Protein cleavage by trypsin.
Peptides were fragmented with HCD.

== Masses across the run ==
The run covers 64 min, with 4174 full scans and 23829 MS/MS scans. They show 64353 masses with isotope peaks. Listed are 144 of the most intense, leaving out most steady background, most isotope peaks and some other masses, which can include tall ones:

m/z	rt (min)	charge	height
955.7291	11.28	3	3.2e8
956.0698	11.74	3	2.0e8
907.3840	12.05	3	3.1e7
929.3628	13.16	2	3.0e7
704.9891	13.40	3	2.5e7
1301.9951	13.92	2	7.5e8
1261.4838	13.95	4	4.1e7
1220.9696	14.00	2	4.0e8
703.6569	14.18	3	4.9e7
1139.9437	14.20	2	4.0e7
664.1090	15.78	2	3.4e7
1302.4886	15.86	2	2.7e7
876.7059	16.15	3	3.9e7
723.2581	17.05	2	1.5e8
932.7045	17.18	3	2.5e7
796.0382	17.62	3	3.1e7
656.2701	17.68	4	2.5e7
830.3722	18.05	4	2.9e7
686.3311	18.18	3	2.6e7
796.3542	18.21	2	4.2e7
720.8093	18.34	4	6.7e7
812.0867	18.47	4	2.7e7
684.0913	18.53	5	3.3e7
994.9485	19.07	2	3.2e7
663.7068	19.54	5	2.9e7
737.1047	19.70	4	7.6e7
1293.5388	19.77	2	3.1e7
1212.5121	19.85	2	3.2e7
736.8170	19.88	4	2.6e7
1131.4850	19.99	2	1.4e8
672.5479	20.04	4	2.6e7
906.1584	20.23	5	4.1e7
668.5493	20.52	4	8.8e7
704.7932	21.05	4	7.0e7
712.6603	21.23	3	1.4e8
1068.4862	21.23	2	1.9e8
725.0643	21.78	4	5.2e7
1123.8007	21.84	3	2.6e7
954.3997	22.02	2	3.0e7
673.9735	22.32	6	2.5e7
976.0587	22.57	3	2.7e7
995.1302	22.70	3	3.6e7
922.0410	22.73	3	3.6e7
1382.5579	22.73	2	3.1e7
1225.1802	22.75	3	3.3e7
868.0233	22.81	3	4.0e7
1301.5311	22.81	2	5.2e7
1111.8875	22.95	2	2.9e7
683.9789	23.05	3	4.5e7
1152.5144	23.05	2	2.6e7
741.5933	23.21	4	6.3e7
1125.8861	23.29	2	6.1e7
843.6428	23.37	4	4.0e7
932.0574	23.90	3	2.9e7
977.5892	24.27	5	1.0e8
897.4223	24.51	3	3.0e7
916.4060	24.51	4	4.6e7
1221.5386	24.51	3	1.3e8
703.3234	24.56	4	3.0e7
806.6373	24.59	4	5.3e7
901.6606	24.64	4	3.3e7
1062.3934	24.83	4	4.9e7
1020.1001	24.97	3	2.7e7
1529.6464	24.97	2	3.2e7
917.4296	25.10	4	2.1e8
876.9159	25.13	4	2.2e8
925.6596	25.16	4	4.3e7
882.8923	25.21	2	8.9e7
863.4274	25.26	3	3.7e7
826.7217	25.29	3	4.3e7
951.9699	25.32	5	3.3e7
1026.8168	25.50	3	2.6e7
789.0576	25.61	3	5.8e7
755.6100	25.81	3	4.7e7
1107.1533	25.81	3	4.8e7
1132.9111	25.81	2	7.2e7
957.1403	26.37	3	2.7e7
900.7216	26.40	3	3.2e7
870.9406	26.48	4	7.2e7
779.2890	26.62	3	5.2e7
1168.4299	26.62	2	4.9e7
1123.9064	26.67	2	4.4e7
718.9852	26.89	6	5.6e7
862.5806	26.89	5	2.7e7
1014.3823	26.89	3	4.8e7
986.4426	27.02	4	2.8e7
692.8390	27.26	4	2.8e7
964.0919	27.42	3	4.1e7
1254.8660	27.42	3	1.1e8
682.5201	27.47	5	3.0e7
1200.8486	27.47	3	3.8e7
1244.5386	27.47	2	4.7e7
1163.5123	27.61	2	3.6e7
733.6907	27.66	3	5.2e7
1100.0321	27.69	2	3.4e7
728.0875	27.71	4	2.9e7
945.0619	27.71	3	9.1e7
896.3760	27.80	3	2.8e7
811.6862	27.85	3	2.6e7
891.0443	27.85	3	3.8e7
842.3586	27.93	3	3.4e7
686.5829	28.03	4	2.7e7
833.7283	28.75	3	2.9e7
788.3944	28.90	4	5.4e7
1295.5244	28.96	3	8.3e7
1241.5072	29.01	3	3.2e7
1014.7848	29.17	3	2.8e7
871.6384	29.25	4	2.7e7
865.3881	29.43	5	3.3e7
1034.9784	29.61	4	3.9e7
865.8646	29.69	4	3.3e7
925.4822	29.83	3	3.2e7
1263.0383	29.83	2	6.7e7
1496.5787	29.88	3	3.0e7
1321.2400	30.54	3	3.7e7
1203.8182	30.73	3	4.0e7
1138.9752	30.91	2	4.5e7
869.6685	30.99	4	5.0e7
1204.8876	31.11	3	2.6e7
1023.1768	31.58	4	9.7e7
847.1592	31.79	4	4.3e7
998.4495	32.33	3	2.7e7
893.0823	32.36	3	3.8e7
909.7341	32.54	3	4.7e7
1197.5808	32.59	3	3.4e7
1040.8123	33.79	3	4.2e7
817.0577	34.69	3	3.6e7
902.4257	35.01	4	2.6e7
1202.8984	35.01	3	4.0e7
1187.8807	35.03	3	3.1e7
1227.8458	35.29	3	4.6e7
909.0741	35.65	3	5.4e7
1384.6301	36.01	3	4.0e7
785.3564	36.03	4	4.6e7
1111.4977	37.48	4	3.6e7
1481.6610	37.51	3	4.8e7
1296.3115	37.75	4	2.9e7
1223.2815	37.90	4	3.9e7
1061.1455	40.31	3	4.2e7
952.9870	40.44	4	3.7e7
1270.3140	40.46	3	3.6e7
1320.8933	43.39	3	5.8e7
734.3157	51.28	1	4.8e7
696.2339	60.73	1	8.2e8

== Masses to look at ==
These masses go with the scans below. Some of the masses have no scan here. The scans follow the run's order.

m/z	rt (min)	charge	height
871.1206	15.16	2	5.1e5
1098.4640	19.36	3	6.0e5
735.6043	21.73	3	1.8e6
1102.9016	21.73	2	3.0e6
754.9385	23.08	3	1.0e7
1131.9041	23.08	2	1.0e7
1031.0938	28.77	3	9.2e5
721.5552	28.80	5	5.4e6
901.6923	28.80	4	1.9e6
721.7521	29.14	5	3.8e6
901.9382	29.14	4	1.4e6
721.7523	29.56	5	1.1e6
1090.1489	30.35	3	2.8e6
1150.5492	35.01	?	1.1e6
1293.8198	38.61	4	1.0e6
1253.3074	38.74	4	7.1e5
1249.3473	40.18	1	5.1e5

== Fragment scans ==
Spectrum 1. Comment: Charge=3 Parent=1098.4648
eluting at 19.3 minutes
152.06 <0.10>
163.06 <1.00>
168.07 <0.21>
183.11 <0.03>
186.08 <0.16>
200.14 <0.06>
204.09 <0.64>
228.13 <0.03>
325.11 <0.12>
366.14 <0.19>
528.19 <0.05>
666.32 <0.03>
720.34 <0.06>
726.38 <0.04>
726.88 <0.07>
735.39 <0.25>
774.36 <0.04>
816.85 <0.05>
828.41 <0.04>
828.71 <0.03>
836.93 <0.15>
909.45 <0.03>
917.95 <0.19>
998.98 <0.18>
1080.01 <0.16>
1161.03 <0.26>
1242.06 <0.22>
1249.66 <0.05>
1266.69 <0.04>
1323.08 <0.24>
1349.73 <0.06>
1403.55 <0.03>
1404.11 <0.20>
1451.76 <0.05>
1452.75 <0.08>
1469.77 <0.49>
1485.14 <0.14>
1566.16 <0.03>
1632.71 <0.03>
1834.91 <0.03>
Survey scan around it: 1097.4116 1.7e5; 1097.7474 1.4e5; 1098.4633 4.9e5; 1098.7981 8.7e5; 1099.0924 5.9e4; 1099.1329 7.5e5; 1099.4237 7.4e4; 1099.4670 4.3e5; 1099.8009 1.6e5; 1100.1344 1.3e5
Peak assignments: no ion series assigned
Putative peptide: no peptide assigned

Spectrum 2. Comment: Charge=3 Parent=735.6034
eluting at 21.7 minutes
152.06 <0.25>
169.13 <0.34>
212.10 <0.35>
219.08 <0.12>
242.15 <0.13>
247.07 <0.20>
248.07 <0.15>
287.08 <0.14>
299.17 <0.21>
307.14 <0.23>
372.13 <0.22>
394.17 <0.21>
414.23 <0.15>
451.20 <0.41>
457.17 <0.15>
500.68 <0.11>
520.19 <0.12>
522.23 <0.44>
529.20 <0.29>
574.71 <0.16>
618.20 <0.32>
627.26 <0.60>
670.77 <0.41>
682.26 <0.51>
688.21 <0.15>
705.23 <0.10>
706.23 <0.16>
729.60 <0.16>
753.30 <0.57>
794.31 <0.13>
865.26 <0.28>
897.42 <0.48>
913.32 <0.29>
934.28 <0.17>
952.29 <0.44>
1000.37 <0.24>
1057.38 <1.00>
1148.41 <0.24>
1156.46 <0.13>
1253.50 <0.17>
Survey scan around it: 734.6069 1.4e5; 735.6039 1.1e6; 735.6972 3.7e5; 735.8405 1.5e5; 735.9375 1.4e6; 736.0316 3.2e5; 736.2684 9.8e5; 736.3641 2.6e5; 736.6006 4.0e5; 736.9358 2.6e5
Peak assignments:
212.10  internal PN
219.08  a2
247.07  b2
248.07  internal C(+57.02)S
307.14  y2
372.13  internal PNC(+57.02)
394.17  y3
451.20  y4
457.17  y8(2+)
500.68  y9(2+)
520.19  y10-H2O(2+)
522.23  y5
529.20  y10(2+)
618.20  b5
627.26  y12(2+)
670.77  y13(2+)
682.26  y6
705.23  b6
706.23  internal PNC(+57.02)SC(+57.02)S
729.60  p-H2O(3+)
753.30  y7
794.31  y15(2+)
865.26  b7
913.32  y8
934.28  b8-H2O
952.29  b8
1000.37  y9
1057.38  y10
1148.41  b10
1156.46  y11
1253.50  y12
Putative peptide: MDPNC(+57.02)SC(+57.02)SPVGSC(+57.02)AC(+57.02)AGSC(+57.02)K [99%]

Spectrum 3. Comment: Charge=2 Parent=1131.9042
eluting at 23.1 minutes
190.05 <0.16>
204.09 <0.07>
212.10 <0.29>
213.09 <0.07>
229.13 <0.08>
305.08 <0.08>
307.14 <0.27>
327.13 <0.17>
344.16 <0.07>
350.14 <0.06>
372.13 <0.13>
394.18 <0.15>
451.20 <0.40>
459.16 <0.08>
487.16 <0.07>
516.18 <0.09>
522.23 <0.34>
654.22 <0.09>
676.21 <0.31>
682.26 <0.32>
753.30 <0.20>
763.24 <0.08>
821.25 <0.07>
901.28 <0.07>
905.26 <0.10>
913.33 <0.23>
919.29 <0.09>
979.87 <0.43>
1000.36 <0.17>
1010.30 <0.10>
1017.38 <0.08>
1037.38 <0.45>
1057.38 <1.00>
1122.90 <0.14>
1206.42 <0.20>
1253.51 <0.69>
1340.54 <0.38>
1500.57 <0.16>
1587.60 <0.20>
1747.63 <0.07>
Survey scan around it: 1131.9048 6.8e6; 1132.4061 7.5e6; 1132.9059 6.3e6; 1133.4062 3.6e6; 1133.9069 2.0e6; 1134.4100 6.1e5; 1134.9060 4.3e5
Against scan 2, the neutral mass is about 58.01 Da heavier. The peaks in common include scan 2's y4, y5, y6, y7, y8, y9, y10 and y12. Shifted by that mass: scan 2's b2 to 305.08, b5 to 676.21, b6 to 763.24, b8 to 1010.30, b10 to 1206.42.
Peak assignments:
190.05  b1
212.10  internal PN
213.09  internal DP
305.08  b2
307.14  y2
327.13  internal DPN
372.13  internal PNC(+57.02)
394.18  y3
451.20  y4
459.16  internal PNC(+57.02)S
487.16  internal DPNC(+57.02)
516.18  b4
522.23  y5
676.21  b5
682.26  y6
753.30  y7
763.24  b6
905.26  b7-H2O
913.33  y8
979.87  y18(2+)
1000.36  y9
1010.30  b8
1037.38  y19(2+)
1057.38  y10
1122.90  p-H2O(2+)
1206.42  b10
1253.51  y12
1340.54  y13
1500.57  y14
1587.60  y15
1747.63  y16
Putative peptide: (+42.01)-M(+15.99)DPNC(+57.02)SC(+57.02)SPVGSC(+57.02)AC(+57.02)AGSC(+57.02)K [99%]

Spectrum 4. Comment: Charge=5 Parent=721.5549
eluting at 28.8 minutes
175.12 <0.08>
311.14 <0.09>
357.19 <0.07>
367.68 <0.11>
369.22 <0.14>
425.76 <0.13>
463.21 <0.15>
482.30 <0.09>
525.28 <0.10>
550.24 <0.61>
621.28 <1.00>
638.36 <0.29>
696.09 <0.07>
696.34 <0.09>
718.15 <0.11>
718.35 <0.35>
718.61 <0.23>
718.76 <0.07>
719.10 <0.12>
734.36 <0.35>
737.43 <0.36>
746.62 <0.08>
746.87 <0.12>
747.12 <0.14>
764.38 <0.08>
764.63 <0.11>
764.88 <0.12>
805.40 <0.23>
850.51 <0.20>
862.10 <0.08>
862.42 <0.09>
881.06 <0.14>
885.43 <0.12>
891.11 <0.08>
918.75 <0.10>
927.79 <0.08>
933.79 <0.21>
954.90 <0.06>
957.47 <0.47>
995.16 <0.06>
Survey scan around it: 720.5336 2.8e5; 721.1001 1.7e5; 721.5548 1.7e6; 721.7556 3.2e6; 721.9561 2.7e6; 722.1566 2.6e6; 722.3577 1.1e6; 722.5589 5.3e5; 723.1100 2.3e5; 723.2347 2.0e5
Peak assignments:
175.12  y1
311.14  y5(2+)
357.19  b3
367.68  y6(2+)
369.22  b7(2+)
425.76  b8(2+)
463.21  y3
482.30  b9(2+)
525.28  b5
550.24  y4
621.28  y5
638.36  b6
718.15  p-NH3(5+)
718.35  p-NH3(5+) M+1
734.36  y6
737.43  b7
805.40  y7
850.51  b8
862.10  b24(3+)
881.06  y24(3+)
891.11  b25(3+)
918.75  y25(3+)
933.79  b26(3+)
957.47  b27(3+)
995.16  b28(3+)
Putative peptide: KNNPAIVIIGNNGQIHYDHQNDGASQALASC(+57.02)QR [90%]

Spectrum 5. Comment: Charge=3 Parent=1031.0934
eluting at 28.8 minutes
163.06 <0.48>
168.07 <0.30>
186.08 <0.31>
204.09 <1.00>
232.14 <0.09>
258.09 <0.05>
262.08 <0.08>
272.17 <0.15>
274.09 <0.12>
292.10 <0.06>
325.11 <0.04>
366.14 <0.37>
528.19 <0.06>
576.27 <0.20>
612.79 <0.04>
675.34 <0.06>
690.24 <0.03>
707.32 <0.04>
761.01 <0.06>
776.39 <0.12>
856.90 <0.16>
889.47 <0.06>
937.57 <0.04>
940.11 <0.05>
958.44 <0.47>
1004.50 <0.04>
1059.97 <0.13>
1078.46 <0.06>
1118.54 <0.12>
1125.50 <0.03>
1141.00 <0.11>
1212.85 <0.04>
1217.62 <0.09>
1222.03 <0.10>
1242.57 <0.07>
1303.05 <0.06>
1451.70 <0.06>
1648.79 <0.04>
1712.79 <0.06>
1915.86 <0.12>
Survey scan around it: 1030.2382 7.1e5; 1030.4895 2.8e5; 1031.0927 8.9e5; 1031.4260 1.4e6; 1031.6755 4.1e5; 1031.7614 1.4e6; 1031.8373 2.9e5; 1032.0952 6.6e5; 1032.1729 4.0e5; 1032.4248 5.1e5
Peak assignments:
168.07  oxonium HexNAc-2H2O
186.08  oxonium HexNAc-H2O
204.09  oxonium HexNAc
232.14  y2
262.08  b2
366.14  oxonium HexHexNAc
528.19  oxonium Hex2HexNAc
576.27  y5
675.34  y6
761.01  Y3(3+)
776.39  y7
856.90  Y0(2+)
889.47  y8
958.44  Y1(2+)
1004.50  y9
1059.97  Y2(2+)
1118.54  y10
1141.00  Y3(2+)
1222.03  Y4(2+)
1303.05  Y5(2+)
1451.70  y13
1712.79  Y0
1915.86  Y1
Putative peptide: NM(+15.99)SFVNDLTVTQDGR with an N-glycan of about 1378 Da, composition not settled [90%]

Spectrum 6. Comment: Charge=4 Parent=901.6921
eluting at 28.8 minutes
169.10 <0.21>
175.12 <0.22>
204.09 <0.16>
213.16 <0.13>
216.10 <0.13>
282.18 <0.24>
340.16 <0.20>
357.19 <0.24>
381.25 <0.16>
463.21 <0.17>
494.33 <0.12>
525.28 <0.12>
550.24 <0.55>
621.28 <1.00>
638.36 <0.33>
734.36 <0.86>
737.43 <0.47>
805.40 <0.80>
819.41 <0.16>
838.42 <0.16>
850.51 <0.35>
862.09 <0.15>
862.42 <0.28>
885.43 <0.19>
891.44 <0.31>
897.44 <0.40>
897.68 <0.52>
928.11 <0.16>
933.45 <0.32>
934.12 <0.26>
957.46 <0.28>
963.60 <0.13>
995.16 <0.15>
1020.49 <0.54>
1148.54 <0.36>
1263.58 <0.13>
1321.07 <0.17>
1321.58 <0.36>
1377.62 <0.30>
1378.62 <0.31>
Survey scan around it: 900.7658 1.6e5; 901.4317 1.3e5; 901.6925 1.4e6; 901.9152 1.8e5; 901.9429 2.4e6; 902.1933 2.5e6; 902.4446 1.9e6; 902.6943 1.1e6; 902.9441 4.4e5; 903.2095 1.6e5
Same neutral mass as scan 4, at another charge and at about the same time. Shared peaks include scan 4's b27(3+), b28(3+), y1, y3, y4, y5, y6 and y7.
Peak assignments:
169.10  internal PA
175.12  y1
213.16  internal IV
216.10  internal SQ
282.18  internal PAI
340.16  b3-NH3
357.19  b3
381.25  internal PAIV
463.21  y3
494.33  internal PAIVI
525.28  b5
550.24  y4
621.28  y5
638.36  b6
734.36  y6
737.43  b7
805.40  y7
819.41  b22(3+)
838.42  b23(3+)
850.51  b8
862.09  b24(3+)
862.42  b24(3+) M+1
897.44  p-NH3(4+)
897.68  p-NH3(4+) M+1
933.45  y8
957.46  b27(3+)
963.60  b9
995.16  b28(3+)
1020.49  y9
1148.54  y11
1263.58  y12
1321.07  y24(2+)
1321.58  y24(2+) M+1
1377.62  y13
1378.62  y13 M+1
Putative peptide: KNNPAIVIIGNNGQIHYDHQNDGASQALASC(+57.02)QR [99%]

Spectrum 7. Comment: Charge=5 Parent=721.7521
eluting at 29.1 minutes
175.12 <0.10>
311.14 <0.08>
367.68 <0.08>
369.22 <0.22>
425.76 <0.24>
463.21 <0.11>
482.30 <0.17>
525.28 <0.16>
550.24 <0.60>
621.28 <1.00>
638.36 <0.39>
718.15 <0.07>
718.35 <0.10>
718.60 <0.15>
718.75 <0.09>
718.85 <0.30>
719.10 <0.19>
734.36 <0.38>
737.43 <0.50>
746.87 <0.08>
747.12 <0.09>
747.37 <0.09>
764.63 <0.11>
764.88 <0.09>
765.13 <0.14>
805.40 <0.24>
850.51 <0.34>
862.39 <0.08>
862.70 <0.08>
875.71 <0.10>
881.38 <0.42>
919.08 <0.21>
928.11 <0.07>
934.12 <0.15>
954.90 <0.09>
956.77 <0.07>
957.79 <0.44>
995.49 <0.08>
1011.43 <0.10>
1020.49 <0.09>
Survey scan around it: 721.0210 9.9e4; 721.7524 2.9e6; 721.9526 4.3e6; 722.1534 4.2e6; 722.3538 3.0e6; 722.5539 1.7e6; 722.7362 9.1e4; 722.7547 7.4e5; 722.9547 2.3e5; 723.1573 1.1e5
Relative to scan 6, this peptide measures about 0.98 Da heavier. The peaks in common include scan 6's b8, y1, y3, y4, y5, y6, y7 and y9. Moved by the same mass, divided by the ion's charge: that scan's b27(3+) to 957.79, b28(3+) to 995.49.
Peak assignments:
175.12  y1
311.14  y5(2+)
367.68  y6(2+)
369.22  b7(2+)
425.76  b8(2+)
463.21  y3
482.30  b9(2+)
525.28  b5
550.24  y4
621.28  y5
638.36  b6
718.15  p-H2O(5+)
718.35  p-NH3(5+)
734.36  y6
737.43  b7
805.40  y7
850.51  b8
881.38  y24(3+)
919.08  y25(3+)
934.12  b26(3+)
956.77  y26(3+)
957.79  b27(3+)
995.49  b28(3+)
1020.49  y9
Putative peptide: KNNPAIVIIGNN(+0.98)GQIHYDHQNDGASQALASC(+57.02)QR [50%]; KNNPAIVIIGNNGQIHYDHQN(+0.98)DGASQALASC(+57.02)QR [10%]; KNNPAIVIIGN(+0.98)NGQIHYDHQNDGASQALASC(+57.02)QR [10%]
The peaks do not settle the modification site.

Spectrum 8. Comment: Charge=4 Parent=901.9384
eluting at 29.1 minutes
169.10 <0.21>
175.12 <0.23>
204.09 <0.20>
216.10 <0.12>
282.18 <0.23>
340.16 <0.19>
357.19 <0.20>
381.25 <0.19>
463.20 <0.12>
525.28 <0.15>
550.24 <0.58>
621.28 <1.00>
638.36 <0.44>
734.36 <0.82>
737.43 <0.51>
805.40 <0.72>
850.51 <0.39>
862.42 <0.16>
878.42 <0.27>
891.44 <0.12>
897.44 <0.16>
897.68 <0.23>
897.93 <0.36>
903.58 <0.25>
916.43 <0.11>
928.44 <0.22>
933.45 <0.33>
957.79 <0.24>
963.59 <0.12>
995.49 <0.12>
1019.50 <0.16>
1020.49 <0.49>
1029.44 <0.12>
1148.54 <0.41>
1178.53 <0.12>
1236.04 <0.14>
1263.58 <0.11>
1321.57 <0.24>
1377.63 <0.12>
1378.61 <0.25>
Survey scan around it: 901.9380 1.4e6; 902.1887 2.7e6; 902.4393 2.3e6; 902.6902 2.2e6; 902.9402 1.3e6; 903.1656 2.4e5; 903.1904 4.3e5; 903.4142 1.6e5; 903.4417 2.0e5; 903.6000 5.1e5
Compared with scan 6, this peptide measures about 0.99 Da heavier. Shared peaks include that scan's y5, y6, y7, y8, y9, y11, y12 and y13. Moved by the same mass, divided by the ion's charge: that scan's b24(3+) to 862.42, b27(3+) to 957.79, b28(3+) to 995.49, y24(2+) to 1321.57.
Peak assignments:
169.10  internal PA
175.12  y1
216.10  internal SQ
282.18  internal PAI
340.16  b3-NH3
357.19  b3
381.25  internal PAIV
463.20  y3
525.28  b5
550.24  y4
621.28  y5
638.36  b6
734.36  y6
737.43  b7
805.40  y7
850.51  b8
862.42  b24(3+)
891.44  b25(3+)
897.68  p-NH3(4+)
897.93  p-NH3(4+) M+1
916.43  y8-NH3
933.45  y8
957.79  b27(3+)
995.49  b28(3+)
1020.49  y9
1029.44  y18(2+)
1148.54  y11
1178.53  y21(2+)
1236.04  y22(2+)
1263.58  y12
1321.57  y24(2+)
1377.63  y13
Putative peptide: KNNPAIVIIGNN(+0.98)GQIHYDHQNDGASQALASC(+57.02)QR [90%]

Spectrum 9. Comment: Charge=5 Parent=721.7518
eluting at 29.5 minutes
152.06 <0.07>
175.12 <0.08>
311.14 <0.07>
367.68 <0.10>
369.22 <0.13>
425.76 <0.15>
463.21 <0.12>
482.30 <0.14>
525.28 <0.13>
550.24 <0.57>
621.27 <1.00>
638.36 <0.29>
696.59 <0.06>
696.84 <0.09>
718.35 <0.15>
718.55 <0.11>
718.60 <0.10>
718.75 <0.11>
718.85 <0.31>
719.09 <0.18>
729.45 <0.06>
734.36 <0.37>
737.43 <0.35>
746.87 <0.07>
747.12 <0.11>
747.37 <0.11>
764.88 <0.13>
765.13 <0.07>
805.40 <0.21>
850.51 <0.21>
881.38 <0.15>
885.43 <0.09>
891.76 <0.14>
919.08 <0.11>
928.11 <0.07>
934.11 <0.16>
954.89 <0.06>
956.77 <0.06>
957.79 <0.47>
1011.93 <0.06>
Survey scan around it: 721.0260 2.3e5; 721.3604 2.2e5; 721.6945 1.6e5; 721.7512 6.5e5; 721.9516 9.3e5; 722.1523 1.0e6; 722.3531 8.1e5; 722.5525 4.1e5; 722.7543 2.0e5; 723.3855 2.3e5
Same neutral mass as scan 8, at another charge and at about the same time. The peaks in common include scan 8's b8, b27(3+), y1, y3, y4, y5, y6 and y7.
Peak assignments:
175.12  y1
311.14  y5(2+)
367.68  y6(2+)
369.22  b7(2+)
425.76  b8(2+)
463.21  y3
482.30  b9(2+)
525.28  b5
550.24  y4
621.27  y5
638.36  b6
718.35  p-NH3(5+)
718.55  p-NH3(5+) M+1
718.75  p-NH3(5+) M+2
734.36  y6
737.43  b7
805.40  y7
850.51  b8
881.38  y24(3+)
919.08  y25(3+)
934.11  b26(3+)
956.77  y26(3+)
957.79  b27(3+)
Putative peptide: KNNPAIVIIGNN(+0.98)GQIHYDHQNDGASQALASC(+57.02)QR [55%]; KNNPAIVIIGNNGQIHYDHQN(+0.98)DGASQALASC(+57.02)QR [15%]; KNNPAIVIIGN(+0.98)NGQIHYDHQNDGASQALASC(+57.02)QR [10%]
The peaks do not settle the modification site.

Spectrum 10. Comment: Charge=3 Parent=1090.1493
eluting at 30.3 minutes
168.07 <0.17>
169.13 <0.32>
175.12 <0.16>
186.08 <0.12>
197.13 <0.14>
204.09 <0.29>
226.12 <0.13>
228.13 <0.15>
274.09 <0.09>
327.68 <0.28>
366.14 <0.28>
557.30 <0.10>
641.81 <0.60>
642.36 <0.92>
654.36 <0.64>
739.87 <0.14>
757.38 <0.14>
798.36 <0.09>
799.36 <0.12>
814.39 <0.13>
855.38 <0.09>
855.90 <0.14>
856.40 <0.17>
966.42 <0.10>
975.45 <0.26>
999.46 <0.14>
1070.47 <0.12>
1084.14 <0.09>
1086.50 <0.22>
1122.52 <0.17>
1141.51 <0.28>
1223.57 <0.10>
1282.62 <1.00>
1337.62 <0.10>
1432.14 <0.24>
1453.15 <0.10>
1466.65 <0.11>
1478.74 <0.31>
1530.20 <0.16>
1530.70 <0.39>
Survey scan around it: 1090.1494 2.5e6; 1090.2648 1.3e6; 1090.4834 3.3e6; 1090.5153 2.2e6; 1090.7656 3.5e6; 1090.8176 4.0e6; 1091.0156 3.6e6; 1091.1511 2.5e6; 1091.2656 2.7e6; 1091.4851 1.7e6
Peak assignments:
175.12  y1
228.13  b3
642.36  y5
757.38  y6
966.42  b18(2+)
975.45  y8
1084.14  p-H2O(3+)
1122.52  y9
1223.57  y10
1337.62  y11
1466.65  y12
Putative peptide: AGVYPEKDQAENEDGAQENTFSMDPQLER [90%]

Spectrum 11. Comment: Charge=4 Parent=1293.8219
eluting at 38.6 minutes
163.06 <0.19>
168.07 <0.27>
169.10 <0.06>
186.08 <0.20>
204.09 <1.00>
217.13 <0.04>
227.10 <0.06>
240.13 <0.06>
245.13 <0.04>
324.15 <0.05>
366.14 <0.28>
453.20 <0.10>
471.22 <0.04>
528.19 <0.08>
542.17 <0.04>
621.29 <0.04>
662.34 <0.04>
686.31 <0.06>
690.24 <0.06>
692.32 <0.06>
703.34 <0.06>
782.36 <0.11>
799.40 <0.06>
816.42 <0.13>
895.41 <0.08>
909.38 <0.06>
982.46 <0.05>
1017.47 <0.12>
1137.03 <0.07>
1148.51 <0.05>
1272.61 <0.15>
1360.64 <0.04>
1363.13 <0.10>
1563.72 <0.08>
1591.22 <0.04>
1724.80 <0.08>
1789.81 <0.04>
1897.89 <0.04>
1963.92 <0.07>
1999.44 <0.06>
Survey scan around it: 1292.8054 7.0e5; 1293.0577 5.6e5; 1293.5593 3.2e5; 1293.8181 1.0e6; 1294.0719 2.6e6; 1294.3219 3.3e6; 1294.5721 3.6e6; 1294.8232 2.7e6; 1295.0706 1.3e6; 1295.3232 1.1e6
Peak assignments: no ion series assigned
Putative peptide: unidentified

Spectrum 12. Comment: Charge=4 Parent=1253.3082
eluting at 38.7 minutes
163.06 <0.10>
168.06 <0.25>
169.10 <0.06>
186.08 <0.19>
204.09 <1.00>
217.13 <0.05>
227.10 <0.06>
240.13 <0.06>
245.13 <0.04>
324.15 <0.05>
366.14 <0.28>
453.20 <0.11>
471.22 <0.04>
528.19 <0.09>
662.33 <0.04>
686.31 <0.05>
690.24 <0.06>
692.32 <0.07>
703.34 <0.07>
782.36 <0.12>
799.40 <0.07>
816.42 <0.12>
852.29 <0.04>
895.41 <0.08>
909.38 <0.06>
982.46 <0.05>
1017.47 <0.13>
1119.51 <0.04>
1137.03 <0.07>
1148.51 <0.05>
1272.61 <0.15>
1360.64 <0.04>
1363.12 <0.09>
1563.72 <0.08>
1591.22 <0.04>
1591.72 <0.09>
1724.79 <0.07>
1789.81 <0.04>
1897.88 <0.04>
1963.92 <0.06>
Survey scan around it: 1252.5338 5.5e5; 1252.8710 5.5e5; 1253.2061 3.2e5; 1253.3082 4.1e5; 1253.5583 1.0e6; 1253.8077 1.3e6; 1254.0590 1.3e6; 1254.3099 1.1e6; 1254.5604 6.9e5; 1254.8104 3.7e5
Peak assignments: no ion series assigned
Putative peptide: none found

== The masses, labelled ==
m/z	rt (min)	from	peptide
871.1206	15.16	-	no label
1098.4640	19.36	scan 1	no label
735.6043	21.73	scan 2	MDPNC(+57.02)SC(+57.02)SPVGSC(+57.02)AC(+57.02)AGSC(+57.02)K
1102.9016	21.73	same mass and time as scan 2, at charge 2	MDPNC(+57.02)SC(+57.02)SPVGSC(+57.02)AC(+57.02)AGSC(+57.02)K
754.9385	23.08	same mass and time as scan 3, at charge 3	(+42.01)-M(+15.99)DPNC(+57.02)SC(+57.02)SPVGSC(+57.02)AC(+57.02)AGSC(+57.02)K
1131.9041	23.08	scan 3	(+42.01)-M(+15.99)DPNC(+57.02)SC(+57.02)SPVGSC(+57.02)AC(+57.02)AGSC(+57.02)K
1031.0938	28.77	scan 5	NM(+15.99)SFVNDLTVTQDGR, glycosylated (about 1378 Da of glycan, composition uncertain)
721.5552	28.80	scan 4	KNNPAIVIIGNNGQIHYDHQNDGASQALASC(+57.02)QR
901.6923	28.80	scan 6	KNNPAIVIIGNNGQIHYDHQNDGASQALASC(+57.02)QR
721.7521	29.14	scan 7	KNNPAIVIIGNN(+0.98)GQIHYDHQNDGASQALASC(+57.02)QR (uncertain)
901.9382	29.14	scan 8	KNNPAIVIIGNN(+0.98)GQIHYDHQNDGASQALASC(+57.02)QR
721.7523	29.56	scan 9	KNNPAIVIIGNN(+0.98)GQIHYDHQNDGASQALASC(+57.02)QR (site uncertain)
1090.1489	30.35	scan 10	AGVYPEKDQAENEDGAQENTFSMDPQLER
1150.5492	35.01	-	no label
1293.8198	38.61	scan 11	no label
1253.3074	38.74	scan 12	no label
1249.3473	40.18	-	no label